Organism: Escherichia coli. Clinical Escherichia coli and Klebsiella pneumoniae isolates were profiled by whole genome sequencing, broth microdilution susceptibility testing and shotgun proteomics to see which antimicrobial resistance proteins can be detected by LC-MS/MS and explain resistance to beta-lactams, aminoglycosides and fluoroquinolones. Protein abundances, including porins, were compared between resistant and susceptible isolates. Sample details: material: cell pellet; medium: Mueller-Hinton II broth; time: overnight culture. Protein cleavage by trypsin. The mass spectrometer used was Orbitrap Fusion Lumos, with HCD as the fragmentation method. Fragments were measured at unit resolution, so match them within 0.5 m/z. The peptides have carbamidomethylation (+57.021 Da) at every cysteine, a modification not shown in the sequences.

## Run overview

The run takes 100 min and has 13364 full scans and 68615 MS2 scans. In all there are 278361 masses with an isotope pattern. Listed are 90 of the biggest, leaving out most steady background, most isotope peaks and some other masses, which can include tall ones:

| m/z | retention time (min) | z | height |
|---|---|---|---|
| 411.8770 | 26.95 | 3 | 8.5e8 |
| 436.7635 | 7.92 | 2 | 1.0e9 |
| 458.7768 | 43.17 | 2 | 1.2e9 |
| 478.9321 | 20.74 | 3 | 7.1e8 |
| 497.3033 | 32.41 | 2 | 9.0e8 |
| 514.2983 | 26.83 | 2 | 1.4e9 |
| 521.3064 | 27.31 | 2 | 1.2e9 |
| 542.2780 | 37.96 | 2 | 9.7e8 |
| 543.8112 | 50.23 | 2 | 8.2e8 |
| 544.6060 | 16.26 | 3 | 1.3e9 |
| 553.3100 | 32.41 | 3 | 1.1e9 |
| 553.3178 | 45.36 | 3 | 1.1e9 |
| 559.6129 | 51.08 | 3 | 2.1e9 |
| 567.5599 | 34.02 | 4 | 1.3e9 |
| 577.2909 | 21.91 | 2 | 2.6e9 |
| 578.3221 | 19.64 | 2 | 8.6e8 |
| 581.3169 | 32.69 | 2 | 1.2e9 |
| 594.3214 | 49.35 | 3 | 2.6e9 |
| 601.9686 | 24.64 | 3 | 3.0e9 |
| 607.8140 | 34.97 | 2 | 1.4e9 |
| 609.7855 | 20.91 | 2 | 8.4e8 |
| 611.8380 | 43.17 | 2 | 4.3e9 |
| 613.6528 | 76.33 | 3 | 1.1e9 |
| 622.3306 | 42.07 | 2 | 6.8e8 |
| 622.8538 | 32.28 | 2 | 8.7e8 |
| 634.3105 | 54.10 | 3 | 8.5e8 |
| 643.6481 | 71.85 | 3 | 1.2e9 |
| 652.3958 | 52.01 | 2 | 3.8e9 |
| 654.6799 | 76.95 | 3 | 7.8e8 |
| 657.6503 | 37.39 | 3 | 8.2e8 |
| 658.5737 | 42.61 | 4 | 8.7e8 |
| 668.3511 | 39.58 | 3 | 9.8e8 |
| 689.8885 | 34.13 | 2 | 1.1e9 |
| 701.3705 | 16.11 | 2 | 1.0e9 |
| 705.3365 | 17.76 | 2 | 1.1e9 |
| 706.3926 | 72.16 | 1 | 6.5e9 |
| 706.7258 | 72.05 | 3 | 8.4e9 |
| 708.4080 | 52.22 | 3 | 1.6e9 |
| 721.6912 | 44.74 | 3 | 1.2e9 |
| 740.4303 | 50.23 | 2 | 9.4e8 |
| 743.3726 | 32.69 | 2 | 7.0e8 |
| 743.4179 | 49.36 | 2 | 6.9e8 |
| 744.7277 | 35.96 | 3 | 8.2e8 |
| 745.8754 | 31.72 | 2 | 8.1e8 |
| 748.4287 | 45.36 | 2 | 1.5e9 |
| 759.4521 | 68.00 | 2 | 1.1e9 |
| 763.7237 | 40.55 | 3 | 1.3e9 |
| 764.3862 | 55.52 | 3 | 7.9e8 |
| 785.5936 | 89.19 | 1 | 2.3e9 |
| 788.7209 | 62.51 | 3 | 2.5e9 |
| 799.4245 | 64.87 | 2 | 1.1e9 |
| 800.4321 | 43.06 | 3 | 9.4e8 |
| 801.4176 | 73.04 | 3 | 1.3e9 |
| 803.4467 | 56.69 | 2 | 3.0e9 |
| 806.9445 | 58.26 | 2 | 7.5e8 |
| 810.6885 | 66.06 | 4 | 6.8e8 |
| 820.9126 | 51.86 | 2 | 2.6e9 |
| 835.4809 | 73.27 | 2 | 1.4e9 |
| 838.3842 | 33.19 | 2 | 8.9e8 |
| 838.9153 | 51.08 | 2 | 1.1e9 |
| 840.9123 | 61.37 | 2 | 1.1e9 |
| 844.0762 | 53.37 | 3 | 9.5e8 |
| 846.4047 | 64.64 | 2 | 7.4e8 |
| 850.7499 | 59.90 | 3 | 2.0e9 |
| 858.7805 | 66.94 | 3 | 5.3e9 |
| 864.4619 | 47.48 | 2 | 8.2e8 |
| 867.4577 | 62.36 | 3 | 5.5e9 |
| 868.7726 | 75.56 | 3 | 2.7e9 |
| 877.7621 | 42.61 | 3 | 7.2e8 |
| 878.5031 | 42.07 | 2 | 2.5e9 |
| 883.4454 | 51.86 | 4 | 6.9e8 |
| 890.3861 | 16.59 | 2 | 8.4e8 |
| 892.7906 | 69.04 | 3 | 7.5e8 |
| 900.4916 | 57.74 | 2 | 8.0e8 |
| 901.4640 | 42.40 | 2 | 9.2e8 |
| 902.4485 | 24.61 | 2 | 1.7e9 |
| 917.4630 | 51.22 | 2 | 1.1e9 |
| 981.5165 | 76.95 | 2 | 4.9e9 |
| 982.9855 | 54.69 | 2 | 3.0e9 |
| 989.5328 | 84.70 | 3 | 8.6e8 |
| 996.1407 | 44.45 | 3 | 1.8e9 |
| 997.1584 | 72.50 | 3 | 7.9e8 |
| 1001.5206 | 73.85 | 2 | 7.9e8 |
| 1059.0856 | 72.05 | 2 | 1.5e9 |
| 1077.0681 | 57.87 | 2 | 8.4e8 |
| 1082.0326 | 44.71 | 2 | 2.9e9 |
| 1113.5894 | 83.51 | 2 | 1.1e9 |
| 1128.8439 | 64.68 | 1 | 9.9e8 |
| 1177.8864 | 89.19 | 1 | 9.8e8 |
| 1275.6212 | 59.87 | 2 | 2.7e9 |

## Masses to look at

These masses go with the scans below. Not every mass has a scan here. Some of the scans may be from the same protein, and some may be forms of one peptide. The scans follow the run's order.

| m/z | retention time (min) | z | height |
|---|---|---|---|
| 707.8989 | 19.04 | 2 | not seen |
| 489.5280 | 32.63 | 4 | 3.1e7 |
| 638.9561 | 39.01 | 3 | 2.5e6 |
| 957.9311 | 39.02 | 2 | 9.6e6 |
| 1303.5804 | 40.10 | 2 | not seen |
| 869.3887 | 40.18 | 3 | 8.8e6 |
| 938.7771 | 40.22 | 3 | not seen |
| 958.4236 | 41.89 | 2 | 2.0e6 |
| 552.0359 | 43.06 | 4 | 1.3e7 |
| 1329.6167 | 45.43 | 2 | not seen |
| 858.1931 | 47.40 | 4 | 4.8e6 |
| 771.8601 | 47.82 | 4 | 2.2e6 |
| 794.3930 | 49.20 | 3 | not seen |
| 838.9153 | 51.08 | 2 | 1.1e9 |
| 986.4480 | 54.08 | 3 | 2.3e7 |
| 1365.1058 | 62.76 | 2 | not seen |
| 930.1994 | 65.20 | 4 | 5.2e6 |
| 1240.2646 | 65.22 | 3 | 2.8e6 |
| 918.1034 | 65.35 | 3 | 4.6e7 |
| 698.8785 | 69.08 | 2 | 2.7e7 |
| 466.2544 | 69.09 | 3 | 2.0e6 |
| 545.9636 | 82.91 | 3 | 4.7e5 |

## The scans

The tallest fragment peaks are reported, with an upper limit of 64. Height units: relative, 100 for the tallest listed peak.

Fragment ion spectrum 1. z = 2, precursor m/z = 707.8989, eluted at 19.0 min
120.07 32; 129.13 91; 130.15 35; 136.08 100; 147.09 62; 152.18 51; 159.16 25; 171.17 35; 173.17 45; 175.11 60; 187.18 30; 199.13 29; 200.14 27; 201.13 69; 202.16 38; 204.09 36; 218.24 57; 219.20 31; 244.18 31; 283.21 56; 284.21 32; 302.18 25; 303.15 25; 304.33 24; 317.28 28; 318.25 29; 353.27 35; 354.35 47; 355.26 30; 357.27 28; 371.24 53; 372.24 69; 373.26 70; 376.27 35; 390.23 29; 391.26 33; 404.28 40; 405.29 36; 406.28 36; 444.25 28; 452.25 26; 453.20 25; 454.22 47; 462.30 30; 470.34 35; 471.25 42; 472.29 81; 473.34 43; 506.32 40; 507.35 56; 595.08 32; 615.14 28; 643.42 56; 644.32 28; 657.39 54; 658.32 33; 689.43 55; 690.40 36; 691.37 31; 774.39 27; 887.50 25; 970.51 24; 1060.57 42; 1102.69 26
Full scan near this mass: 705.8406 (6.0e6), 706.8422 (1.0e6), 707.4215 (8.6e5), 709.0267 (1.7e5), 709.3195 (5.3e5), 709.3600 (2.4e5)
Candidate: ILKDLDEDIRGK
Probability correct: 99%
From: Hypoxanthine phosphoribosyltransferase (hpt, P0A9M2)
Peak labels:
120.07 32 = ?; 129.13 91 = y1-H2O; 130.15 35 = ?; 136.08 100 = ?; 147.09 62 = y1; 152.18 51 = ?; 159.16 25 = ?; 171.17 35 = ?; 173.17 45 = ?; 175.11 60 = ?; 187.18 30 = ?; 199.13 29 = a2; 200.14 27 = ?; 201.13 69 = ?; 202.16 38 = ?; 204.09 36 = y2; 218.24 57 = ?; 219.20 31 = ?; 244.18 31 = ?; 283.21 56 = ?; 284.21 32 = ?; 302.18 25 = ?; 303.15 25 = ?; 304.33 24 = ?; 317.28 28 = ?; 318.25 29 = ?; 353.27 35 = ?; 354.35 47 = ?; 355.26 30 = ?; 357.27 28 = ?; 371.24 53 = ?; 372.24 69 = ?; 373.26 70 = ?; 376.27 35 = ?; 390.23 29 = ?; 391.26 33 = ?; 404.28 40 = ?; 405.29 36 = ?; 406.28 36 = ?; 444.25 28 = ?; 452.25 26 = b4-H2O; 453.20 25 = ?; 454.22 47 = ?; 462.30 30 = ?; 470.34 35 = b4; 471.25 42 = ?; 472.29 81 = ?; 473.34 43 = ?; 506.32 40 = ?; 507.35 56 = ?; 595.08 32 = y10++; 615.14 28 = ?; 643.42 56 = ?; 644.32 28 = ?; 657.39 54 = ?; 658.32 33 = ?; 689.43 55 = ?; 690.40 36 = ?; 691.37 31 = ?; 774.39 27 = ?; 887.50 25 = ?; 970.51 24 = ?; 1060.57 42 = y9; 1102.69 26 = ?

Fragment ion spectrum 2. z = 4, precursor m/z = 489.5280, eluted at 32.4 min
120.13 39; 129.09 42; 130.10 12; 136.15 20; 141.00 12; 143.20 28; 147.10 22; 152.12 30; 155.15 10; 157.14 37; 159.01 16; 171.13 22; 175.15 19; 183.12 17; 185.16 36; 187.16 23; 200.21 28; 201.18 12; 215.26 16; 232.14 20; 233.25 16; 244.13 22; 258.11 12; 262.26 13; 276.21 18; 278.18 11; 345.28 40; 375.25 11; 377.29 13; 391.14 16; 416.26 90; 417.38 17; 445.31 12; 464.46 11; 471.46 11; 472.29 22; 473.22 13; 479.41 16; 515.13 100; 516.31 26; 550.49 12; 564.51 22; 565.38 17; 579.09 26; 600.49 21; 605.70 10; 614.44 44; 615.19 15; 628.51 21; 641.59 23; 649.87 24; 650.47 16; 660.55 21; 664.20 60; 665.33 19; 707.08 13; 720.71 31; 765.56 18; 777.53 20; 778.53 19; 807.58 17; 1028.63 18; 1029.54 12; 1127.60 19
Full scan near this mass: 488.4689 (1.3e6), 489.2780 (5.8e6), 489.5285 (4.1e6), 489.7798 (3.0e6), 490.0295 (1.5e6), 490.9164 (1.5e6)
Candidate: no peptide assigned

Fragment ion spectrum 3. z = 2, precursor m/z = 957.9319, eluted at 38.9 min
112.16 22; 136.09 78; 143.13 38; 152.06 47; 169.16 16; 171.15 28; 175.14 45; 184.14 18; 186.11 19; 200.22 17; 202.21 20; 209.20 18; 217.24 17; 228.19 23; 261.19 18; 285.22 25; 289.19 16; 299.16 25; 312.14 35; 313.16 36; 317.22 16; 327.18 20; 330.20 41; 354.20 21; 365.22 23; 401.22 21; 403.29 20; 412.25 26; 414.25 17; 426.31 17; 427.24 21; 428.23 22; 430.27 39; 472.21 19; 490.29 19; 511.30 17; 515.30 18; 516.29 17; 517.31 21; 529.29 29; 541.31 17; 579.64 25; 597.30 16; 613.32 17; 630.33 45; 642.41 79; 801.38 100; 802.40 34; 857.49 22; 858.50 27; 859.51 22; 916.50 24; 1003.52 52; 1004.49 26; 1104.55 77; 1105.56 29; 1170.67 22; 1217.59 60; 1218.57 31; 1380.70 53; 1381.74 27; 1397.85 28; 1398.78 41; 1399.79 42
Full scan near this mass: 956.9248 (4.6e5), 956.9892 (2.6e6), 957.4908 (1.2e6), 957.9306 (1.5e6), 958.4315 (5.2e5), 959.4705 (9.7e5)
Candidate: GINSYYLTSDGSTMSYR
Probability correct: 99%
From: NADH-quinone oxidoreductase subunit C/D (nuoC, Q8XCW9)
Peak labels:
112.16 22 = ?; 136.09 78 = immonium Y; 143.13 38 = a2; 152.06 47 = ?; 169.16 16 = ?; 171.15 28 = b2; 175.14 45 = y1; 184.14 18 = ?; 186.11 19 = ?; 200.22 17 = ?; 202.21 20 = ?; 209.20 18 = ?; 217.24 17 = ?; 228.19 23 = ?; 261.19 18 = ?; 285.22 25 = b3; 289.19 16 = ?; 299.16 25 = ?; 312.14 35 = ?; 313.16 36 = ?; 317.22 16 = ?; 327.18 20 = ?; 330.20 41 = ?; 354.20 21 = b4-H2O; 365.22 23 = ?; 401.22 21 = ?; 403.29 20 = ?; 412.25 26 = ?; 414.25 17 = ?; 426.31 17 = ?; 427.24 21 = ?; 428.23 22 = ?; 430.27 39 = ?; 472.21 19 = ?; 490.29 19 = ?; 511.30 17 = ?; 515.30 18 = ?; 516.29 17 = ?; 517.31 21 = b5-H2O; 529.29 29 = ?; 541.31 17 = ?; 579.64 25 = ?; 597.30 16 = ?; 613.32 17 = ?; 630.33 45 = ?; 642.41 79 = ?; 801.38 100 = y7; 802.40 34 = y7 isotope; 857.49 22 = ?; 858.50 27 = ?; 859.51 22 = ?; 916.50 24 = y8; 1003.52 52 = y9; 1004.49 26 = y9 isotope; 1104.55 77 = y10; 1105.56 29 = y10 isotope; 1170.67 22 = ?; 1217.59 60 = y11; 1218.57 31 = y11 isotope; 1380.70 53 = y12; 1381.74 27 = y12 isotope; 1397.85 28 = ?; 1398.78 41 = ?; 1399.79 42 = ?

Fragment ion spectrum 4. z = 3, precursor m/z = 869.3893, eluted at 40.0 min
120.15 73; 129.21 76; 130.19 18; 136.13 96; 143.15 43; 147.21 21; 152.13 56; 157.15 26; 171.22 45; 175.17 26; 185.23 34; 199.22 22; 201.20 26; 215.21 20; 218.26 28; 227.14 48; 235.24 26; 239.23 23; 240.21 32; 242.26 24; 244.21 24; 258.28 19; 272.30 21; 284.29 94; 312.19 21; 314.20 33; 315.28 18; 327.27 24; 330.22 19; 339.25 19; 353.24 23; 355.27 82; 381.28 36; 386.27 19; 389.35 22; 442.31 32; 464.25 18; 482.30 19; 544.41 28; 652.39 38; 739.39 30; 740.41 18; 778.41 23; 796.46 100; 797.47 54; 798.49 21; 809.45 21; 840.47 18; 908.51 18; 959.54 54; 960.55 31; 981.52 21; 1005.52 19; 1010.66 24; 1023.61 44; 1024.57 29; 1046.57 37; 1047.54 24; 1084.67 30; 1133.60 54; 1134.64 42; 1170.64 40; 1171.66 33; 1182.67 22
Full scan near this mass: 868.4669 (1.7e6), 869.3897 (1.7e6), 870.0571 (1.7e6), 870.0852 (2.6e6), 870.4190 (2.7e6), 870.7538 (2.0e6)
Candidate: EVQVSHEVDFMTASSYGSGMSTTR
Probability correct: 99%
From: Hypoxanthine phosphoribosyltransferase (hpt, P0A9M2)
Peak labels:
120.15 73 = immonium F; 129.21 76 = ?; 130.19 18 = ?; 136.13 96 = immonium Y; 143.15 43 = ?; 147.21 21 = ?; 152.13 56 = ?; 157.15 26 = y1-H2O; 171.22 45 = ?; 175.17 26 = y1; 185.23 34 = ?; 199.22 22 = ?; 201.20 26 = a2; 215.21 20 = ?; 218.26 28 = ?; 227.14 48 = ?; 235.24 26 = ?; 239.23 23 = ?; 240.21 32 = ?; 242.26 24 = ?; 244.21 24 = ?; 258.28 19 = y2-H2O; 272.30 21 = ?; 284.29 94 = ?; 312.19 21 = ?; 314.20 33 = ?; 315.28 18 = ?; 327.27 24 = ?; 330.22 19 = ?; 339.25 19 = b3-H2O; 353.24 23 = ?; 355.27 82 = ?; 381.28 36 = ?; 386.27 19 = ?; 389.35 22 = ?; 442.31 32 = ?; 464.25 18 = y4; 482.30 19 = ?; 544.41 28 = ?; 652.39 38 = y6; 739.39 30 = y7; 740.41 18 = y7 isotope; 778.41 23 = y8-H2O; 796.46 100 = y8; 797.47 54 = y8 isotope; 798.49 21 = ?; 809.45 21 = b7; 840.47 18 = ?; 908.51 18 = b8; 959.54 54 = y9; 960.55 31 = y9 isotope; 981.52 21 = ?; 1005.52 19 = b9-H2O; 1010.66 24 = ?; 1023.61 44 = b9; 1024.57 29 = b9 isotope; 1046.57 37 = y10; 1047.54 24 = y10 isotope; 1084.67 30 = ?; 1133.60 54 = y11; 1134.64 42 = y11 isotope; 1170.64 40 = b10; 1171.66 33 = b10 isotope; 1182.67 22 = ?

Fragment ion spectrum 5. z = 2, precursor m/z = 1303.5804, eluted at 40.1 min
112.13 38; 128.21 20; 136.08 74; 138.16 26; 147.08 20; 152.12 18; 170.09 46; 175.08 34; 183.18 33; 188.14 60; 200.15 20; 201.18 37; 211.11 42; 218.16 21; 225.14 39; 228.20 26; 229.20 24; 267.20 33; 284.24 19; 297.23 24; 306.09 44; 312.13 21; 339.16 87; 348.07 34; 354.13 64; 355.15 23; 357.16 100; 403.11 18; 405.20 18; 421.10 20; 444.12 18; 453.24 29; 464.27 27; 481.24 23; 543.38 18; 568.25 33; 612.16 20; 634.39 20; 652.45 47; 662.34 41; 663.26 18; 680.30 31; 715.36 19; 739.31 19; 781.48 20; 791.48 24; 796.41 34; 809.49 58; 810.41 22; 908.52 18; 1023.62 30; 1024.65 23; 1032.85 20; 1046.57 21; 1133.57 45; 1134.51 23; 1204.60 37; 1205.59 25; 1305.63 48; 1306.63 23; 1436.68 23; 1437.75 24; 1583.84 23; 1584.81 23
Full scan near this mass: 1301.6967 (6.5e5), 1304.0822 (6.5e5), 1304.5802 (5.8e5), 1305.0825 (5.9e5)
Same neutral mass as scan 4, at another charge and at about the same time. Recurring here: that scan's b9, y1, y4, y6, y7, y8, y10 and y11.
Candidate: EVQVSHEVDFMTASSYGSGMSTTR
Probability correct: 99%
From: Hypoxanthine phosphoribosyltransferase (hpt, P0A9M2)
Peak labels:
112.13 38 = ?; 128.21 20 = ?; 136.08 74 = immonium Y; 138.16 26 = ?; 147.08 20 = ?; 152.12 18 = ?; 170.09 46 = ?; 175.08 34 = y1; 183.18 33 = ?; 188.14 60 = ?; 200.15 20 = ?; 201.18 37 = a2; 211.11 42 = b2-H2O; 218.16 21 = ?; 225.14 39 = ?; 228.20 26 = ?; 229.20 24 = ?; 267.20 33 = ?; 284.24 19 = ?; 297.23 24 = ?; 306.09 44 = ?; 312.13 21 = ?; 339.16 87 = b3-H2O; 348.07 34 = ?; 354.13 64 = ?; 355.15 23 = ?; 357.16 100 = b3; 403.11 18 = ?; 405.20 18 = ?; 421.10 20 = ?; 444.12 18 = ?; 453.24 29 = ?; 464.27 27 = y4; 481.24 23 = ?; 543.38 18 = b5; 568.25 33 = ?; 612.16 20 = ?; 634.39 20 = y6-H2O; 652.45 47 = y6; 662.34 41 = b6-H2O; 663.26 18 = ?; 680.30 31 = b6; 715.36 19 = ?; 739.31 19 = y7; 781.48 20 = a7; 791.48 24 = b7-H2O; 796.41 34 = y8; 809.49 58 = b7; 810.41 22 = b7 isotope; 908.52 18 = b8; 1023.62 30 = b9; 1024.65 23 = b9 isotope; 1032.85 20 = y19++; 1046.57 21 = y10; 1133.57 45 = y11; 1134.51 23 = y11 isotope; 1204.60 37 = y12; 1205.59 25 = y12 isotope; 1305.63 48 = y13; 1306.63 23 = y13 isotope; 1436.68 23 = y14; 1437.75 24 = y14 isotope; 1583.84 23 = y15; 1584.81 23 = y15 isotope

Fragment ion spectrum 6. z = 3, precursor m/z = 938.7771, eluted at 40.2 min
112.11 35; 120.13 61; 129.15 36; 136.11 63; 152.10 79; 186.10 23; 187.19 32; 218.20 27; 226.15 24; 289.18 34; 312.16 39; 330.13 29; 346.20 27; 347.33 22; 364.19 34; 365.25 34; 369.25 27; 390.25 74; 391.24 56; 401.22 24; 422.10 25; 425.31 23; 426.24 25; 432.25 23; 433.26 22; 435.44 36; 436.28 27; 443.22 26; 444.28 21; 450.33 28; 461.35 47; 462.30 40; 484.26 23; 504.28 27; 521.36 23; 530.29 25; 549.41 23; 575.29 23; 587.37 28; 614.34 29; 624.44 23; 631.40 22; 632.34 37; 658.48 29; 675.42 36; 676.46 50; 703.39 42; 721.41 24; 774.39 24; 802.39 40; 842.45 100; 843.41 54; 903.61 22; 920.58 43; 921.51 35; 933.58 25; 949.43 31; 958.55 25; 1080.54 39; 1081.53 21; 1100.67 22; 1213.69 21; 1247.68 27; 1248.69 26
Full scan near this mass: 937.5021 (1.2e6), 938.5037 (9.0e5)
Candidate: RGTENEDFMFLNLGPNHPSAHGAFR
Probability correct: 90%
From: NADH-quinone oxidoreductase subunit C/D (nuoC, Q8XCW9)
Peak labels:
112.11 35 = ?; 120.13 61 = immonium F; 129.15 36 = a1; 136.11 63 = ?; 152.10 79 = ?; 186.10 23 = a2; 187.19 32 = ?; 218.20 27 = ?; 226.15 24 = ?; 289.18 34 = ?; 312.16 39 = ?; 330.13 29 = ?; 346.20 27 = ?; 347.33 22 = ?; 364.19 34 = ?; 365.25 34 = ?; 369.25 27 = ?; 390.25 74 = ?; 391.24 56 = ?; 401.22 24 = ?; 422.10 25 = y8++; 425.31 23 = ?; 426.24 25 = b4-H2O; 432.25 23 = y4-H2O; 433.26 22 = ?; 435.44 36 = ?; 436.28 27 = ?; 443.22 26 = ?; 444.28 21 = ?; 450.33 28 = y4; 461.35 47 = ?; 462.30 40 = ?; 484.26 23 = ?; 504.28 27 = ?; 521.36 23 = ?; 530.29 25 = y15+++ or a5; 549.41 23 = ?; 575.29 23 = ?; 587.37 28 = y5; 614.34 29 = b10++; 624.44 23 = y12++; 631.40 22 = ?; 632.34 37 = ?; 658.48 29 = y6; 675.42 36 = ?; 676.46 50 = ?; 703.39 42 = ?; 721.41 24 = ?; 774.39 24 = a7; 802.39 40 = b7; 842.45 100 = y8; 843.41 54 = y8 isotope; 903.61 22 = ?; 920.58 43 = ?; 921.51 35 = ?; 933.58 25 = y17++; 949.43 31 = b8; 958.55 25 = ?; 1080.54 39 = b9; 1081.53 21 = b9 isotope; 1100.67 22 = ?; 1213.69 21 = ?; 1247.68 27 = y12; 1248.69 26 = y12 isotope

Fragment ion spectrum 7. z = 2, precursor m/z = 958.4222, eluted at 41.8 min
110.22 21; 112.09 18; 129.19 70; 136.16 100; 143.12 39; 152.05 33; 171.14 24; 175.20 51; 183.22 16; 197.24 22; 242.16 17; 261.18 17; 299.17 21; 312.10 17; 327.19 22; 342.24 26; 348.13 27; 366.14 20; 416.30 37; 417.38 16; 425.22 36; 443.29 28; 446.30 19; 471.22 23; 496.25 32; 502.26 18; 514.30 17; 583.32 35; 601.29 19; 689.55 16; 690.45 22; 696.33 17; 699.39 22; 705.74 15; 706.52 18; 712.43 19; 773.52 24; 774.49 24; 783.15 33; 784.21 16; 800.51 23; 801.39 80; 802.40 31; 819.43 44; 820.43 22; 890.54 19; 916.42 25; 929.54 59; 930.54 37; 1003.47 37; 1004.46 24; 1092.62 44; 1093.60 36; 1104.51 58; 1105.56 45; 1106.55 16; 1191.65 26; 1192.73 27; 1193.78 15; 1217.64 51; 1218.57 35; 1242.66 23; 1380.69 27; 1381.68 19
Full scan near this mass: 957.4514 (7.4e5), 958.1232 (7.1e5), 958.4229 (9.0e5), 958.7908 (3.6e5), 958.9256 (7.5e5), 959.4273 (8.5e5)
Against scan 3, the neutral mass is about 0.98 Da heavier. Recurring here: that scan's b2, y1, y7, y8, y9, y10, y11 and y12.
Candidate: GIN(deam)SYYLTSDGSTMSYR
Probability correct: 95%
From: NADH-quinone oxidoreductase subunit C/D (nuoC, Q8XCW9)
Peak labels:
110.22 21 = ?; 112.09 18 = ?; 129.19 70 = ?; 136.16 100 = immonium Y; 143.12 39 = a2; 152.05 33 = ?; 171.14 24 = b2; 175.20 51 = y1; 183.22 16 = ?; 197.24 22 = ?; 242.16 17 = ?; 261.18 17 = ?; 299.17 21 = ?; 312.10 17 = ?; 327.19 22 = ?; 342.24 26 = ?; 348.13 27 = ?; 366.14 20 = ?; 416.30 37 = ?; 417.38 16 = ?; 425.22 36 = y3; 443.29 28 = ?; 446.30 19 = ?; 471.22 23 = ?; 496.25 32 = ?; 502.26 18 = y9++; 514.30 17 = ?; 583.32 35 = ?; 601.29 19 = ?; 689.55 16 = ?; 690.45 22 = ?; 696.33 17 = ?; 699.39 22 = b6; 705.74 15 = ?; 706.52 18 = ?; 712.43 19 = ?; 773.52 24 = ?; 774.49 24 = ?; 783.15 33 = ?; 784.21 16 = ?; 800.51 23 = ?; 801.39 80 = y7; 802.40 31 = y7 isotope; 819.43 44 = ?; 820.43 22 = ?; 890.54 19 = ?; 916.42 25 = y8; 929.54 59 = ?; 930.54 37 = ?; 1003.47 37 = y9; 1004.46 24 = y9 isotope; 1092.62 44 = ?; 1093.60 36 = ?; 1104.51 58 = y10; 1105.56 45 = y10 isotope; 1106.55 16 = ?; 1191.65 26 = ?; 1192.73 27 = ?; 1193.78 15 = ?; 1217.64 51 = y11; 1218.57 35 = y11 isotope; 1242.66 23 = ?; 1380.69 27 = y12; 1381.68 19 = y12 isotope

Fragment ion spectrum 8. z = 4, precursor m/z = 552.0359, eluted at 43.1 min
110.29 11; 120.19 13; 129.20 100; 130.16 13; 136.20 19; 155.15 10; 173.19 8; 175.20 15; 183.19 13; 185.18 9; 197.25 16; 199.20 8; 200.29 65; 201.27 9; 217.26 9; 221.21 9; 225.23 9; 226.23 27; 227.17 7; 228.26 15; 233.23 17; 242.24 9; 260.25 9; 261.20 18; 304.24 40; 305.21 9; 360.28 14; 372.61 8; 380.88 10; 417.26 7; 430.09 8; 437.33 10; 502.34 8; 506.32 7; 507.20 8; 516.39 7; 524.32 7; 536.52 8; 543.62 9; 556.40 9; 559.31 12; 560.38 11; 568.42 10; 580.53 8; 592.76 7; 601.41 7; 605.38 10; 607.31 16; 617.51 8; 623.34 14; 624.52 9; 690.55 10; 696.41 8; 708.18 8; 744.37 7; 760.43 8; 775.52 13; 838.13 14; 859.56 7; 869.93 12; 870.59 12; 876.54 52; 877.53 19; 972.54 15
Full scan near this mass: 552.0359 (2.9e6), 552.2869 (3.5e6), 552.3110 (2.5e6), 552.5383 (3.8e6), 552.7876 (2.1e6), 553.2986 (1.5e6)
Candidate: KLPKPYVM(ox)LFDLHGMDER
Probability correct: 80%
Next best: KLPKPYVMLFDLHGM(ox)DER (confidence 15%)
Localization is not certain.
From: NADH-quinone oxidoreductase subunit C/D (nuoC, Q8XCW9)
Peak labels (first sequence):
110.29 11 = immonium H; 120.19 13 = immonium F; 129.20 100 = ?; 130.16 13 = ?; 136.20 19 = immonium Y; 155.15 10 = ?; 173.19 8 = ?; 175.20 15 = y1; 183.19 13 = ?; 185.18 9 = ?; 197.25 16 = ?; 199.20 8 = ?; 200.29 65 = ?; 201.27 9 = ?; 217.26 9 = ?; 221.21 9 = ?; 225.23 9 = ?; 226.23 27 = ?; 227.17 7 = ?; 228.26 15 = ?; 233.23 17 = ?; 242.24 9 = b2; 260.25 9 = ?; 261.20 18 = ?; 304.24 40 = y2; 305.21 9 = ?; 360.28 14 = ?; 372.61 8 = ?; 380.88 10 = ?; 417.26 7 = ?; 430.09 8 = ?; 437.33 10 = ?; 502.34 8 = ?; 506.32 7 = ?; 507.20 8 = ?; 516.39 7 = ?; 524.32 7 = ?; 536.52 8 = a5; 543.62 9 = ?; 556.40 9 = ?; 559.31 12 = ?; 560.38 11 = ?; 568.42 10 = ?; 580.53 8 = y14+++; 592.76 7 = ?; 601.41 7 = ?; 605.38 10 = ?; 607.31 16 = y5; 617.51 8 = ?; 623.34 14 = y15+++; 624.52 9 = ?; 690.55 10 = y11++; 696.41 8 = ?; 708.18 8 = ?; 744.37 7 = y6; 760.43 8 = ?; 775.52 13 = ?; 838.13 14 = ?; 859.56 7 = ?; 869.93 12 = y14++; 870.59 12 = ?; 876.54 52 = ?; 877.53 19 = ?; 972.54 15 = y8

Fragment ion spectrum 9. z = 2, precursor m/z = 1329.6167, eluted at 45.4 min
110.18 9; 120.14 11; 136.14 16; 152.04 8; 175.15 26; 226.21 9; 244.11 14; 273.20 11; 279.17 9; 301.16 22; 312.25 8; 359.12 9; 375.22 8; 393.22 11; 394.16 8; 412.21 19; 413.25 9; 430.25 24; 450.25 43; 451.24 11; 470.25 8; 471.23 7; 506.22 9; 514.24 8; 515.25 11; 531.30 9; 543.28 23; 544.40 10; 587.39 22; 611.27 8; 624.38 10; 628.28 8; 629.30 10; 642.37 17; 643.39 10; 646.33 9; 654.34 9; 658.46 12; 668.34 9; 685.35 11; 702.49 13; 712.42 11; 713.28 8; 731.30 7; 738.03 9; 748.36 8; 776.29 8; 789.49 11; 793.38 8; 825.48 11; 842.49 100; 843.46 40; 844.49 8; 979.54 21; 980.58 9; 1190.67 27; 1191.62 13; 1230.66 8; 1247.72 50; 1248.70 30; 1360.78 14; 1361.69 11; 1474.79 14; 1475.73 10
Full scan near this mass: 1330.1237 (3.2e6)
Relative to scan 6, the neutral mass is about 156.09 Da lighter. The peaks in common include scan 6's y4, y5, y6, y8, y12 and y12++. Shifted by that mass: scan 6's b7 to 646.33 (b6 here), b8 to 793.38 (b7 here).
Candidate: GTENEDFMFLNLGPNHPSAHGAFR
Probability correct: 99%
From: NADH-quinone oxidoreductase subunit C/D (nuoC, Q8XCW9)
Peak labels:
110.18 9 = immonium H; 120.14 11 = immonium F; 136.14 16 = ?; 152.04 8 = ?; 175.15 26 = y1; 226.21 9 = ?; 244.11 14 = ?; 273.20 11 = ?; 279.17 9 = ?; 301.16 22 = ?; 312.25 8 = ?; 359.12 9 = ?; 375.22 8 = y3-H2O; 393.22 11 = y3; 394.16 8 = ?; 412.21 19 = ?; 413.25 9 = ?; 430.25 24 = ?; 450.25 43 = y4; 451.24 11 = y4 isotope; 470.25 8 = ?; 471.23 7 = ?; 506.22 9 = ?; 514.24 8 = b5-NH3; 515.25 11 = ?; 531.30 9 = b5; 543.28 23 = ?; 544.40 10 = ?; 587.39 22 = y5; 611.27 8 = ?; 624.38 10 = y12++; 628.28 8 = b6-H2O; 629.30 10 = b6-NH3; 642.37 17 = ?; 643.39 10 = ?; 646.33 9 = b6; 654.34 9 = ?; 658.46 12 = y6; 668.34 9 = ?; 685.35 11 = ?; 702.49 13 = ?; 712.42 11 = ?; 713.28 8 = ?; 731.30 7 = ?; 738.03 9 = y14++; 748.36 8 = ?; 776.29 8 = b7-NH3; 789.49 11 = ?; 793.38 8 = b7; 825.48 11 = y8-NH3; 842.49 100 = y8; 843.46 40 = y8 isotope; 844.49 8 = ?; 979.54 21 = y9; 980.58 9 = y9 isotope; 1190.67 27 = y11; 1191.62 13 = y11 isotope; 1230.66 8 = y12-NH3; 1247.72 50 = y12; 1248.70 30 = y12 isotope; 1360.78 14 = y13; 1361.69 11 = y13 isotope; 1474.79 14 = y14; 1475.73 10 = y14 isotope

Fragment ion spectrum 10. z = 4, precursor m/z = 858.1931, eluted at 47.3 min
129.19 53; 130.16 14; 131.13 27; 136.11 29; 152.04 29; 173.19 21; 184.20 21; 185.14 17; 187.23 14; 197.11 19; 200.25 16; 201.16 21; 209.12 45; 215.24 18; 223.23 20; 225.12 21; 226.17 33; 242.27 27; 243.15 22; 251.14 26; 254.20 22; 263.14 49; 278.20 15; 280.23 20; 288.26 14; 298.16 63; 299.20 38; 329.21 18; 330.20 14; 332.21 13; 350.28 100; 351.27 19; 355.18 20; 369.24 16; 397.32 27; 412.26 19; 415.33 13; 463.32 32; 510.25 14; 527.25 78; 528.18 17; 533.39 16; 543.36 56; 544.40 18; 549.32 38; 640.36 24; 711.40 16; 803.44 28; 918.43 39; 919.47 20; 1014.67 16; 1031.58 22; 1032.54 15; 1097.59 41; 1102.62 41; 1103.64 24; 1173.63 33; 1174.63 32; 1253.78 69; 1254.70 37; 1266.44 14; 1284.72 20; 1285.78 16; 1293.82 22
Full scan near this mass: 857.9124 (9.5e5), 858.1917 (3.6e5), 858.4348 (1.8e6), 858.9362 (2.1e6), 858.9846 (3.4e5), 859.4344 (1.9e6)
Candidate: QSLRILEQCLNNMPEGPFKADHPLTTPPPK isolated at M+1
Probability correct: 30%
From: NADH-quinone oxidoreductase subunit C/D (nuoC, Q8XCW9), if the peptide is right
Peak labels:
129.19 53 = y1-H2O; 130.16 14 = ?; 131.13 27 = ?; 136.11 29 = ?; 152.04 29 = ?; 173.19 21 = ?; 184.20 21 = ?; 185.14 17 = ?; 187.23 14 = ?; 197.11 19 = ?; 200.25 16 = ?; 201.16 21 = ?; 209.12 45 = ?; 215.24 18 = ?; 223.23 20 = ?; 225.12 21 = ?; 226.17 33 = y2-H2O; 242.27 27 = ?; 243.15 22 = ?; 251.14 26 = ?; 254.20 22 = ?; 263.14 49 = ?; 278.20 15 = ?; 280.23 20 = ?; 288.26 14 = ?; 298.16 63 = ?; 299.20 38 = ?; 329.21 18 = b3; 330.20 14 = ?; 332.21 13 = ?; 350.28 100 = ?; 351.27 19 = ?; 355.18 20 = ?; 369.24 16 = ?; 397.32 27 = ?; 412.26 19 = ?; 415.33 13 = ?; 463.32 32 = ?; 510.25 14 = ?; 527.25 78 = ?; 528.18 17 = ?; 533.39 16 = ?; 543.36 56 = ?; 544.40 18 = ?; 549.32 38 = ?; 640.36 24 = y6; 711.40 16 = b6; 803.44 28 = ?; 918.43 39 = ?; 919.47 20 = ?; 1014.67 16 = ?; 1031.58 22 = ?; 1032.54 15 = ?; 1097.59 41 = ?; 1102.62 41 = y10; 1103.64 24 = y10 isotope; 1173.63 33 = y11; 1174.63 32 = ?; 1253.78 69 = ?; 1254.70 37 = ?; 1266.44 14 = ?; 1284.72 20 = y12-NH3; 1285.78 16 = y12-NH3 isotope; 1293.82 22 = ?

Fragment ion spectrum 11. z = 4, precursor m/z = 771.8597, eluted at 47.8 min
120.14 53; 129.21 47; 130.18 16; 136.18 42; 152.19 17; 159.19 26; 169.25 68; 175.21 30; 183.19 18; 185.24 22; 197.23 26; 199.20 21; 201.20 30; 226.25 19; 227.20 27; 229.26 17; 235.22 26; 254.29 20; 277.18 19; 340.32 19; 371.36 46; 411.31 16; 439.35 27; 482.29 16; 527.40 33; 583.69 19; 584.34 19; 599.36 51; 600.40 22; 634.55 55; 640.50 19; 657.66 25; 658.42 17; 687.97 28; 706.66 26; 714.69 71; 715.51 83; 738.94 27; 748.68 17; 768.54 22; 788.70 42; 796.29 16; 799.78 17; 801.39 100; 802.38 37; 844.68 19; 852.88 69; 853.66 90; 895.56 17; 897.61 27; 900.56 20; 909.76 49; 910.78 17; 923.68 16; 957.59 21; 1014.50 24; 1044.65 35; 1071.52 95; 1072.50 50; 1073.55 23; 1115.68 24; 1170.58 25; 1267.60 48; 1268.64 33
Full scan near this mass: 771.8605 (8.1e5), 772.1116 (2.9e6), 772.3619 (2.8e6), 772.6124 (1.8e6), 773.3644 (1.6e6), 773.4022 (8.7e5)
Candidate: KARPYSGYENFDFEIPVGGGVSDCYTR
Probability correct: 99%
From: NADH-quinone oxidoreductase subunit C/D (nuoC, Q8XCW9)
Peak labels:
120.14 53 = immonium F; 129.21 47 = ?; 130.18 16 = ?; 136.18 42 = immonium Y; 152.19 17 = ?; 159.19 26 = ?; 169.25 68 = ?; 175.21 30 = y1; 183.19 18 = b2-NH3; 185.24 22 = ?; 197.23 26 = ?; 199.20 21 = ?; 201.20 30 = ?; 226.25 19 = ?; 227.20 27 = b4++; 229.26 17 = ?; 235.22 26 = ?; 254.29 20 = ?; 277.18 19 = ?; 340.32 19 = ?; 371.36 46 = ?; 411.31 16 = ?; 439.35 27 = y3; 482.29 16 = ?; 527.40 33 = ?; 583.69 19 = ?; 584.34 19 = ?; 599.36 51 = y4; 600.40 22 = y4 isotope; 634.55 55 = y12++; 640.50 19 = ?; 657.66 25 = b11++; 658.42 17 = ?; 687.97 28 = ?; 706.66 26 = ?; 714.69 71 = ?; 715.51 83 = ?; 738.94 27 = ?; 748.68 17 = ?; 768.54 22 = ?; 788.70 42 = b13++; 796.29 16 = ?; 799.78 17 = ?; 801.39 100 = y6; 802.38 37 = y6 isotope; 844.68 19 = ?; 852.88 69 = b14++; 853.66 90 = ?; 895.56 17 = a8; 897.61 27 = ?; 900.56 20 = y7 or b15-H2O++; 909.76 49 = b15++; 910.78 17 = ?; 923.68 16 = b8; 957.59 21 = y8; 1014.50 24 = y9; 1044.65 35 = ?; 1071.52 95 = y10; 1072.50 50 = y10 isotope; 1073.55 23 = ?; 1115.68 24 = ?; 1170.58 25 = y11; 1267.60 48 = y12; 1268.64 33 = y12 isotope

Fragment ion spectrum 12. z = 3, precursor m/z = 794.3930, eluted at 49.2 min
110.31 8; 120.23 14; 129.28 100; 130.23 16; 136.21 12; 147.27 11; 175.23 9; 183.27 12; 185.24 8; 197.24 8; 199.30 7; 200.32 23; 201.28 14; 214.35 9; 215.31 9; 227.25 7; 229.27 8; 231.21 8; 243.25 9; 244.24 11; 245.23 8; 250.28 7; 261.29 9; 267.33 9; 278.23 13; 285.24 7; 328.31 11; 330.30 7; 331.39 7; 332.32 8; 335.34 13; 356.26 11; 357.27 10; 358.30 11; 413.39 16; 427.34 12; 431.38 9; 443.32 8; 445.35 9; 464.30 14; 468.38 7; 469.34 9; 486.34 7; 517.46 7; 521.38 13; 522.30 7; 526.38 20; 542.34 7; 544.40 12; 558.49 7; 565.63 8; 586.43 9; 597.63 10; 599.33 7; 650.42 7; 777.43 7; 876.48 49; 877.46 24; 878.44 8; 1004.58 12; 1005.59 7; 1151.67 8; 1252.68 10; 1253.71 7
Candidate: AKQDLEMEALTFKPEEWGMK
Probability correct: 99%
From: NADH-quinone oxidoreductase subunit C/D (nuoC, Q8XCW9)
Peak labels:
110.31 8 = ?; 120.23 14 = immonium F; 129.28 100 = y1-H2O; 130.23 16 = ?; 136.21 12 = ?; 147.27 11 = y1; 175.23 9 = ?; 183.27 12 = b2-NH3; 185.24 8 = ?; 197.24 8 = ?; 199.30 7 = ?; 200.32 23 = b2; 201.28 14 = ?; 214.35 9 = ?; 215.31 9 = ?; 227.25 7 = ?; 229.27 8 = ?; 231.21 8 = ?; 243.25 9 = ?; 244.24 11 = ?; 245.23 8 = ?; 250.28 7 = ?; 261.29 9 = y4++ or y2-NH3; 267.33 9 = ?; 278.23 13 = y2; 285.24 7 = ?; 328.31 11 = b3; 330.30 7 = ?; 331.39 7 = ?; 332.32 8 = ?; 335.34 13 = y3; 356.26 11 = ?; 357.27 10 = ?; 358.30 11 = ?; 413.39 16 = ?; 427.34 12 = ?; 431.38 9 = ?; 443.32 8 = b4; 445.35 9 = ?; 464.30 14 = ?; 468.38 7 = ?; 469.34 9 = ?; 486.34 7 = ?; 517.46 7 = ?; 521.38 13 = y4; 522.30 7 = ?; 526.38 20 = ?; 542.34 7 = ?; 544.40 12 = ?; 558.49 7 = ?; 565.63 8 = b10++; 586.43 9 = ?; 597.63 10 = ?; 599.33 7 = ?; 650.42 7 = y5; 777.43 7 = ?; 876.48 49 = y7; 877.46 24 = y7 isotope; 878.44 8 = ?; 1004.58 12 = y8; 1005.59 7 = y8 isotope; 1151.67 8 = y9; 1252.68 10 = y10; 1253.71 7 = y10 isotope

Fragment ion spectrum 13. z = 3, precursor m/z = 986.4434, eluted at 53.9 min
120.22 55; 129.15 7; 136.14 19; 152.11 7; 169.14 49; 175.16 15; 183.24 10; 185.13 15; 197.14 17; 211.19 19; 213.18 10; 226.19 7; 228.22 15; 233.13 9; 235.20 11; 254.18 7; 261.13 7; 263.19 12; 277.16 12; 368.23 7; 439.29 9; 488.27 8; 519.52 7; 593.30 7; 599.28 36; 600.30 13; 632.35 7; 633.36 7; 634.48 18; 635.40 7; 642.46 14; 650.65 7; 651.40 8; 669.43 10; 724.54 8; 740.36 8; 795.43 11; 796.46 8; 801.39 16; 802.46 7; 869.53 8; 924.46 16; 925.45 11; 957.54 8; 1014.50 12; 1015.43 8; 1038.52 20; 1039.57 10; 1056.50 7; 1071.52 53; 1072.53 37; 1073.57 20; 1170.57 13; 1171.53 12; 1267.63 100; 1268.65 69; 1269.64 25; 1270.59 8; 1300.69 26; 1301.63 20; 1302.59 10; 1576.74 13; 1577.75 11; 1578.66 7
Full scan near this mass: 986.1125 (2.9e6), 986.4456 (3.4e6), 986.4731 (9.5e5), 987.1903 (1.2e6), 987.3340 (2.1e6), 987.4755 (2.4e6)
Candidate: ARPYSGYENFDFEIPVGGGVSDCYTR isolated at M+1
Probability correct: 80%
Next best: ARPYSGYEN(deam)FDFEIPVGGGVSDCYTR (confidence 10%)
From: NADH-quinone oxidoreductase subunit C/D (nuoC, Q8XCW9)
Peak labels (first sequence):
120.22 55 = immonium F; 129.15 7 = ?; 136.14 19 = immonium Y; 152.11 7 = ?; 169.14 49 = ?; 175.16 15 = y1; 183.24 10 = ?; 185.13 15 = ?; 197.14 17 = ?; 211.19 19 = b2-NH3; 213.18 10 = ?; 226.19 7 = ?; 228.22 15 = b2; 233.13 9 = ?; 235.20 11 = ?; 254.18 7 = ?; 261.13 7 = ?; 263.19 12 = ?; 277.16 12 = ?; 368.23 7 = ?; 439.29 9 = y3; 488.27 8 = b4; 519.52 7 = ?; 593.30 7 = b10++; 599.28 36 = y4; 600.30 13 = y4 isotope; 632.35 7 = b6; 633.36 7 = ?; 634.48 18 = y12++; 635.40 7 = ?; 642.46 14 = ?; 650.65 7 = ?; 651.40 8 = ?; 669.43 10 = ?; 724.54 8 = b12++; 740.36 8 = ?; 795.43 11 = b7; 796.46 8 = ?; 801.39 16 = y6; 802.46 7 = y6 isotope; 869.53 8 = ?; 924.46 16 = b8; 925.45 11 = b8 isotope; 957.54 8 = y8; 1014.50 12 = y9; 1015.43 8 = y9 isotope; 1038.52 20 = b9; 1039.57 10 = b9 isotope; 1056.50 7 = ?; 1071.52 53 = y10; 1072.53 37 = y10 isotope; 1073.57 20 = ?; 1170.57 13 = y11; 1171.53 12 = y11 isotope; 1267.63 100 = y12; 1268.65 69 = y12 isotope; 1269.64 25 = ?; 1270.59 8 = ?; 1300.69 26 = b11; 1301.63 20 = b11 isotope; 1302.59 10 = ?; 1576.74 13 = b13; 1577.75 11 = b13 isotope; 1578.66 7 = ?

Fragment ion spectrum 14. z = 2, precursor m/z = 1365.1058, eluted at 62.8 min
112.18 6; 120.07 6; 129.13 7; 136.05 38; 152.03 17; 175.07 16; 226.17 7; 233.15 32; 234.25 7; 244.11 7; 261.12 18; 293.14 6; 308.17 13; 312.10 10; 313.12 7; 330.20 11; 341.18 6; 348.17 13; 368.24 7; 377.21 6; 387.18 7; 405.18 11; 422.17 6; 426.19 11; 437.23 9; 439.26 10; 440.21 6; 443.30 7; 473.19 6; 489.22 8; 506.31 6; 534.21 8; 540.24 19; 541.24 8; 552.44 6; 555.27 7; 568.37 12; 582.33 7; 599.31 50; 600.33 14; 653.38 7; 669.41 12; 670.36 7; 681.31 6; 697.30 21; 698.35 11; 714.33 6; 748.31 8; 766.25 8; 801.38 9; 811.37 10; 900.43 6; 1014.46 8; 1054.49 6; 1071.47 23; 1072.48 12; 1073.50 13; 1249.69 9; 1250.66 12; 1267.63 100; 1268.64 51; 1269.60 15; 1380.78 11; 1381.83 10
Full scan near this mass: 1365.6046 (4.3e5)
Compared with scan 11, this peptide measures about 355.21 Da lighter. Shared peaks include scan 11's y1, y3, y4, y6, y9, y10 and y12. Moved by the same mass: that scan's b8 to 568.37 (b5 here).
Candidate: PYSGYENFDFEIPVGGGVSDCYTR
Probability correct: 90%
From: NADH-quinone oxidoreductase subunit C/D (nuoC, Q8XCW9)
Peak labels:
112.18 6 = ?; 120.07 6 = immonium F; 129.13 7 = ?; 136.05 38 = immonium Y; 152.03 17 = ?; 175.07 16 = y1; 226.17 7 = ?; 233.15 32 = a2; 234.25 7 = ?; 244.11 7 = b2-NH3; 261.12 18 = b2; 293.14 6 = ?; 308.17 13 = ?; 312.10 10 = ?; 313.12 7 = ?; 330.20 11 = b3-H2O; 341.18 6 = ?; 348.17 13 = b3; 368.24 7 = ?; 377.21 6 = a4; 387.18 7 = b4-H2O; 405.18 11 = b4; 422.17 6 = y3-NH3; 426.19 11 = ?; 437.23 9 = ?; 439.26 10 = y3; 440.21 6 = ?; 443.30 7 = ?; 473.19 6 = ?; 489.22 8 = ?; 506.31 6 = ?; 534.21 8 = ?; 540.24 19 = a5; 541.24 8 = ?; 552.44 6 = ?; 555.27 7 = ?; 568.37 12 = b5; 582.33 7 = y4-NH3; 599.31 50 = y4; 600.33 14 = y4 isotope; 653.38 7 = ?; 669.41 12 = a6; 670.36 7 = ?; 681.31 6 = ?; 697.30 21 = b6; 698.35 11 = b6 isotope; 714.33 6 = y5; 748.31 8 = ?; 766.25 8 = ?; 801.38 9 = y6; 811.37 10 = b7; 900.43 6 = y7; 1014.46 8 = y9; 1054.49 6 = y10-NH3; 1071.47 23 = y10; 1072.48 12 = y10 isotope; 1073.50 13 = b9; 1249.69 9 = ?; 1250.66 12 = y12-NH3; 1267.63 100 = y12; 1268.64 51 = y12 isotope; 1269.60 15 = ?; 1380.78 11 = y13; 1381.83 10 = y13 isotope

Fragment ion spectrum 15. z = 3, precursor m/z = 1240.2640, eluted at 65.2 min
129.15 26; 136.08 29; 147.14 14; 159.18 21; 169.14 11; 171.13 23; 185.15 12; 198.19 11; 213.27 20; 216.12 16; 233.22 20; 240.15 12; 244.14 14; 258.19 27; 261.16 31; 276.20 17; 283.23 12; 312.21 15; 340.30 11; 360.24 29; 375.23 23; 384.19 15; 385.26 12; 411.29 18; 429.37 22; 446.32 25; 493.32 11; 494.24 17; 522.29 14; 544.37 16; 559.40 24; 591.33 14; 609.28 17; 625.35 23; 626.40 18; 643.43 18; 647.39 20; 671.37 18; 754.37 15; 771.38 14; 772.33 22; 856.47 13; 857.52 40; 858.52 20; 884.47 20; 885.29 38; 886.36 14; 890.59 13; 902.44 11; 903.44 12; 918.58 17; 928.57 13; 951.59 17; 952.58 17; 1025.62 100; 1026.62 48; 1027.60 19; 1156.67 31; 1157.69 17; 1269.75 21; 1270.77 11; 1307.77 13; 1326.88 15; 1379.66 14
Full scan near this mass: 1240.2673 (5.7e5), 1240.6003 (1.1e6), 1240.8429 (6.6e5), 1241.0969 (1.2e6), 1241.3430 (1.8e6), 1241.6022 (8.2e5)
Candidate: QSWHSYIPYTDRIEYLGGCVNEMPYVLAVEK isolated at M+1
Probability correct: 80%
Next best: QSWHSYIPYTDRIEYLGGCVN(deam)EMPYVLAVEK (confidence 5%)
A deamidated peptide is hard to tell from a heavier isotope of the unmodified one.
From: NADH-quinone oxidoreductase subunit C/D (nuoC, Q8XCW9)
Peak labels (first sequence):
129.15 26 = y1-H2O; 136.08 29 = immonium Y; 147.14 14 = y1; 159.18 21 = immonium W; 169.14 11 = ?; 171.13 23 = ?; 185.15 12 = ?; 198.19 11 = b2-H2O; 213.27 20 = ?; 216.12 16 = b2; 233.22 20 = ?; 240.15 12 = ?; 244.14 14 = ?; 258.19 27 = y2-H2O; 261.16 31 = ?; 276.20 17 = y2; 283.23 12 = ?; 312.21 15 = ?; 340.30 11 = ?; 360.24 29 = ?; 375.23 23 = y3; 384.19 15 = b3-H2O; 385.26 12 = ?; 411.29 18 = y7++; 429.37 22 = y4-NH3; 446.32 25 = y4; 493.32 11 = ?; 494.24 17 = ?; 522.29 14 = b4-NH3; 544.37 16 = ?; 559.40 24 = y5; 591.33 14 = ?; 609.28 17 = b5-NH3; 625.35 23 = ?; 626.40 18 = ?; 643.43 18 = ?; 647.39 20 = ?; 671.37 18 = ?; 754.37 15 = ?; 771.38 14 = b6-H2O; 772.33 22 = b6-NH3; 856.47 13 = ?; 857.52 40 = ?; 858.52 20 = ?; 884.47 20 = b7-H2O; 885.29 38 = b7-NH3; 886.36 14 = b7-NH3 isotope; 890.59 13 = ?; 902.44 11 = b7; 903.44 12 = ?; 918.58 17 = y8; 928.57 13 = ?; 951.59 17 = ?; 952.58 17 = ?; 1025.62 100 = y26-H2O+++; 1026.62 48 = ?; 1027.60 19 = ?; 1156.67 31 = ?; 1157.69 17 = ?; 1269.75 21 = ?; 1270.77 11 = ?; 1307.77 13 = ?; 1326.88 15 = ?; 1379.66 14 = ?

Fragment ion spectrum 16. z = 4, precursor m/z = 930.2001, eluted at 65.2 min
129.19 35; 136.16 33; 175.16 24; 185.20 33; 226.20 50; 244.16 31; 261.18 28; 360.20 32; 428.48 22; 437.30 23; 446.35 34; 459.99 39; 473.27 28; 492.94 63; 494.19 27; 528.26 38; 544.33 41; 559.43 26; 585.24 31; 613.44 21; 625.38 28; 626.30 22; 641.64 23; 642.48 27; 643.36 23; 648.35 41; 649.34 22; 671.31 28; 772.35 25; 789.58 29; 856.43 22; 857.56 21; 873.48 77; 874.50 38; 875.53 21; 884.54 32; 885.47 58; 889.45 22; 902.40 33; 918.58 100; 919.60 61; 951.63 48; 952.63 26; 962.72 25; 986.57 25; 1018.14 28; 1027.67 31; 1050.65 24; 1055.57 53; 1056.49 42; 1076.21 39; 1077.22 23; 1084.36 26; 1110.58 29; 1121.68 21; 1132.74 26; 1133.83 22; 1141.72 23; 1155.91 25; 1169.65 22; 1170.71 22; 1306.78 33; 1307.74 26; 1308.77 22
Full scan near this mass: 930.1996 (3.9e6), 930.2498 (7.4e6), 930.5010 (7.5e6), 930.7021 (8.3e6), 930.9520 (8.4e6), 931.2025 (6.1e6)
Candidate: QSWHSYIPYTDRIEYLGGCVNEMPYVLAVEK
Probability correct: 90%
From: NADH-quinone oxidoreductase subunit C/D (nuoC, Q8XCW9)
Peak labels:
129.19 35 = y1-H2O; 136.16 33 = immonium Y; 175.16 24 = ?; 185.20 33 = ?; 226.20 50 = ?; 244.16 31 = ?; 261.18 28 = ?; 360.20 32 = ?; 428.48 22 = ?; 437.30 23 = ?; 446.35 34 = y4; 459.99 39 = y8++; 473.27 28 = ?; 492.94 63 = ?; 494.19 27 = ?; 528.26 38 = ?; 544.33 41 = ?; 559.43 26 = y5; 585.24 31 = ?; 613.44 21 = ?; 625.38 28 = ?; 626.30 22 = ?; 641.64 23 = ?; 642.48 27 = ?; 643.36 23 = ?; 648.35 41 = ?; 649.34 22 = ?; 671.31 28 = ?; 772.35 25 = b6-NH3; 789.58 29 = b6; 856.43 22 = ?; 857.56 21 = ?; 873.48 77 = ?; 874.50 38 = ?; 875.53 21 = ?; 884.54 32 = ?; 885.47 58 = ?; 889.45 22 = ?; 902.40 33 = b7; 918.58 100 = y8; 919.60 61 = y8 isotope; 951.63 48 = ?; 952.63 26 = ?; 962.72 25 = ?; 986.57 25 = ?; 1018.14 28 = b16-H2O++; 1027.67 31 = ?; 1050.65 24 = ?; 1055.57 53 = b17++; 1056.49 42 = ?; 1076.21 39 = ?; 1077.22 23 = ?; 1084.36 26 = b18++ or y19-NH3++; 1110.58 29 = ?; 1121.68 21 = ?; 1132.74 26 = ?; 1133.83 22 = ?; 1141.72 23 = ?; 1155.91 25 = ?; 1169.65 22 = ?; 1170.71 22 = ?; 1306.78 33 = ?; 1307.74 26 = ?; 1308.77 22 = ?

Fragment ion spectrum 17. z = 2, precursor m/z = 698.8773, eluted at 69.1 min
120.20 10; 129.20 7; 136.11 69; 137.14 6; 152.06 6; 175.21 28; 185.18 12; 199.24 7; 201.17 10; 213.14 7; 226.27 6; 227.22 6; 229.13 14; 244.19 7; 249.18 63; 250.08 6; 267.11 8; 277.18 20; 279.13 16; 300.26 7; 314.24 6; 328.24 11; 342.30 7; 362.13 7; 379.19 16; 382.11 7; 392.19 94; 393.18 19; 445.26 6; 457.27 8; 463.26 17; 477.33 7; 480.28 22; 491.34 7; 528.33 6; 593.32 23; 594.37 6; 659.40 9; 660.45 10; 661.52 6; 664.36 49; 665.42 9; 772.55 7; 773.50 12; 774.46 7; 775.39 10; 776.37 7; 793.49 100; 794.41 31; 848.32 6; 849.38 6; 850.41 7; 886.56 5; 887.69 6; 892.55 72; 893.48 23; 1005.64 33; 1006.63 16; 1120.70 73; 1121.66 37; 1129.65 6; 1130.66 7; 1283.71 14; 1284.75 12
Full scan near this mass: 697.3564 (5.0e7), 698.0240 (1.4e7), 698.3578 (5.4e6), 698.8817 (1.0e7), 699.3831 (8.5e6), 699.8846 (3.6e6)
Candidate: IYDLVEAITGFR
Probability correct: 99%
From: NADH-quinone oxidoreductase subunit C/D (nuoC, Q8XCW9)
Peak labels:
120.20 10 = immonium F; 129.20 7 = ?; 136.11 69 = immonium Y; 137.14 6 = ?; 152.06 6 = ?; 175.21 28 = y1; 185.18 12 = ?; 199.24 7 = ?; 201.17 10 = ?; 213.14 7 = ?; 226.27 6 = ?; 227.22 6 = ?; 229.13 14 = ?; 244.19 7 = ?; 249.18 63 = a2; 250.08 6 = ?; 267.11 8 = ?; 277.18 20 = b2; 279.13 16 = ?; 300.26 7 = ?; 314.24 6 = ?; 328.24 11 = ?; 342.30 7 = ?; 362.13 7 = y3-NH3; 379.19 16 = y3; 382.11 7 = ?; 392.19 94 = b3; 393.18 19 = b3 isotope; 445.26 6 = ?; 457.27 8 = ?; 463.26 17 = y4-NH3; 477.33 7 = a4; 480.28 22 = y4; 491.34 7 = ?; 528.33 6 = ?; 593.32 23 = y5; 594.37 6 = y5 isotope; 659.40 9 = ?; 660.45 10 = ?; 661.52 6 = ?; 664.36 49 = y6; 665.42 9 = y6 isotope; 772.55 7 = ?; 773.50 12 = ?; 774.46 7 = ?; 775.39 10 = y7-H2O; 776.37 7 = ?; 793.49 100 = y7; 794.41 31 = y7 isotope; 848.32 6 = ?; 849.38 6 = ?; 850.41 7 = ?; 886.56 5 = ?; 887.69 6 = ?; 892.55 72 = y8; 893.48 23 = y8 isotope; 1005.64 33 = y9; 1006.63 16 = y9 isotope; 1120.70 73 = y10; 1121.66 37 = y10 isotope; 1129.65 6 = ?; 1130.66 7 = ?; 1283.71 14 = y11; 1284.75 12 = y11 isotope

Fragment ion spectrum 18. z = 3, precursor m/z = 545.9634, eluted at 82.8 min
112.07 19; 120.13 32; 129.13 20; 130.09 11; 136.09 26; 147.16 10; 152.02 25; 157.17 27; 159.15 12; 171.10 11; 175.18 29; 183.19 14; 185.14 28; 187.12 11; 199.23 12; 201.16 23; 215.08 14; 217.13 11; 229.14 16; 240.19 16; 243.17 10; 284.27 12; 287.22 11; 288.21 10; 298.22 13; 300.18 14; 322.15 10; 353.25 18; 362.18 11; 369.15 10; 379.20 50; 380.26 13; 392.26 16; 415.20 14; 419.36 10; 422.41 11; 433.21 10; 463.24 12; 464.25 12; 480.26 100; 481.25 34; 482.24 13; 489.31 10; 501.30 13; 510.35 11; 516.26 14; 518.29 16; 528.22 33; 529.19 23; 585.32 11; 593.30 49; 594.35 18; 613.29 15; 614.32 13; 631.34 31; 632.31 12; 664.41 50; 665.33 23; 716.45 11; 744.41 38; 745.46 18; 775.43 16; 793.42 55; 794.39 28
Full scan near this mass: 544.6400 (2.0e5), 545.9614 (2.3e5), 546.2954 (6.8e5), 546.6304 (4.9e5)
Compared with scan 17, this peptide measures about 239.13 Da heavier. Shared peaks include scan 17's y1, y3, y4, y5, y6 and y7. Moved by the same mass: that scan's b2 to 516.26 (b4 here), b3 to 631.34 (b5 here).
Candidate: (pyro)-QKIYDLVEAITGFR
Probability correct: 99%
From: NADH-quinone oxidoreductase subunit C/D (nuoC, Q8XCW9)
Peak labels:
112.07 19 = b1; 120.13 32 = immonium F; 129.13 20 = ?; 130.09 11 = ?; 136.09 26 = immonium Y; 147.16 10 = ?; 152.02 25 = ?; 157.17 27 = y1-H2O; 159.15 12 = ?; 171.10 11 = ?; 175.18 29 = y1; 183.19 14 = ?; 185.14 28 = ?; 187.12 11 = ?; 199.23 12 = ?; 201.16 23 = ?; 215.08 14 = ?; 217.13 11 = ?; 229.14 16 = ?; 240.19 16 = b2; 243.17 10 = ?; 284.27 12 = ?; 287.22 11 = ?; 288.21 10 = ?; 298.22 13 = ?; 300.18 14 = ?; 322.15 10 = y2; 353.25 18 = b3; 362.18 11 = y3-NH3; 369.15 10 = ?; 379.20 50 = y3; 380.26 13 = y3 isotope; 392.26 16 = ?; 415.20 14 = ?; 419.36 10 = ?; 422.41 11 = b7++; 433.21 10 = ?; 463.24 12 = y4-NH3; 464.25 12 = ?; 480.26 100 = y4; 481.25 34 = y4 isotope; 482.24 13 = ?; 489.31 10 = ?; 501.30 13 = ?; 510.35 11 = ?; 516.26 14 = b4; 518.29 16 = ?; 528.22 33 = ?; 529.19 23 = ?; 585.32 11 = ?; 593.30 49 = y5; 594.35 18 = y5 isotope; 613.29 15 = b5-H2O; 614.32 13 = ?; 631.34 31 = b5; 632.31 12 = b5 isotope; 664.41 50 = y6; 665.33 23 = y6 isotope; 716.45 11 = a6; 744.41 38 = b6; 745.46 18 = b6 isotope; 775.43 16 = ?; 793.42 55 = y7; 794.39 28 = y7 isotope

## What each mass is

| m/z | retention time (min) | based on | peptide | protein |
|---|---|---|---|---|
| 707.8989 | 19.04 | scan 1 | ILKDLDEDIRGK | hpt |
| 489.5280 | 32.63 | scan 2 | no label | - |
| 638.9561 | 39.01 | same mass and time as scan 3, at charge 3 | GINSYYLTSDGSTMSYR | nuoC |
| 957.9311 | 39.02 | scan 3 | GINSYYLTSDGSTMSYR | nuoC |
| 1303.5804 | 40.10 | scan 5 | EVQVSHEVDFMTASSYGSGMSTTR | hpt |
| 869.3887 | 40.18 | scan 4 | EVQVSHEVDFMTASSYGSGMSTTR | hpt |
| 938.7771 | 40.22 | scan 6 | RGTENEDFMFLNLGPNHPSAHGAFR | nuoC |
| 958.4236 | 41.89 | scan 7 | GIN(deam)SYYLTSDGSTMSYR | nuoC |
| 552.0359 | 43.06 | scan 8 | KLPKPYVM(ox)LFDLHGMDER (site uncertain) | nuoC |
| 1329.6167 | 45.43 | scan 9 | GTENEDFMFLNLGPNHPSAHGAFR | nuoC |
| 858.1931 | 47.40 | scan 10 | QSLRILEQCLNNMPEGPFKADHPLTTPPPK isolated at M+1 (only a guess) | nuoC, if the peptide is right |
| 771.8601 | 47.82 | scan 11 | KARPYSGYENFDFEIPVGGGVSDCYTR | nuoC |
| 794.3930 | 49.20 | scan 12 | AKQDLEMEALTFKPEEWGMK | nuoC |
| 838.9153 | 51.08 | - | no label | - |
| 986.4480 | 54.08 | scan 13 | ARPYSGYENFDFEIPVGGGVSDCYTR isolated at M+1 (modification uncertain) | nuoC |
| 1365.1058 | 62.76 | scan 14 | PYSGYENFDFEIPVGGGVSDCYTR | nuoC |
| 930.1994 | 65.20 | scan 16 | QSWHSYIPYTDRIEYLGGCVNEMPYVLAVEK | nuoC |
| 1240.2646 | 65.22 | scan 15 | QSWHSYIPYTDRIEYLGGCVNEMPYVLAVEK isolated at M+1 (uncertain) | nuoC |
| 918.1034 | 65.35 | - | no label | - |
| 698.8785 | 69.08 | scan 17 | IYDLVEAITGFR | nuoC |
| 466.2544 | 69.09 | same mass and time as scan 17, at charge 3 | IYDLVEAITGFR | nuoC |
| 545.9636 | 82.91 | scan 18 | (pyro)-QKIYDLVEAITGFR | nuoC |

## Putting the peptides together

- Scans 1, 4 and 5: 2 peptides of Hypoxanthine phosphoribosyltransferase (hpt, P0A9M2). These scans cover residues 55-78 and 82-93 of its 178 residues.
- Scans 3, 6, 7, 8, 9, 11, 12, 13, 14, 15, 16, 17 and 18: 11 peptides of NADH-quinone oxidoreductase subunit C/D (nuoC, Q8XCW9). These scans cover residues 66-83, 188-232, 263-293, 344-357, 440-466 and 542-558 of its 600 residues. Scan 10 may belong here too.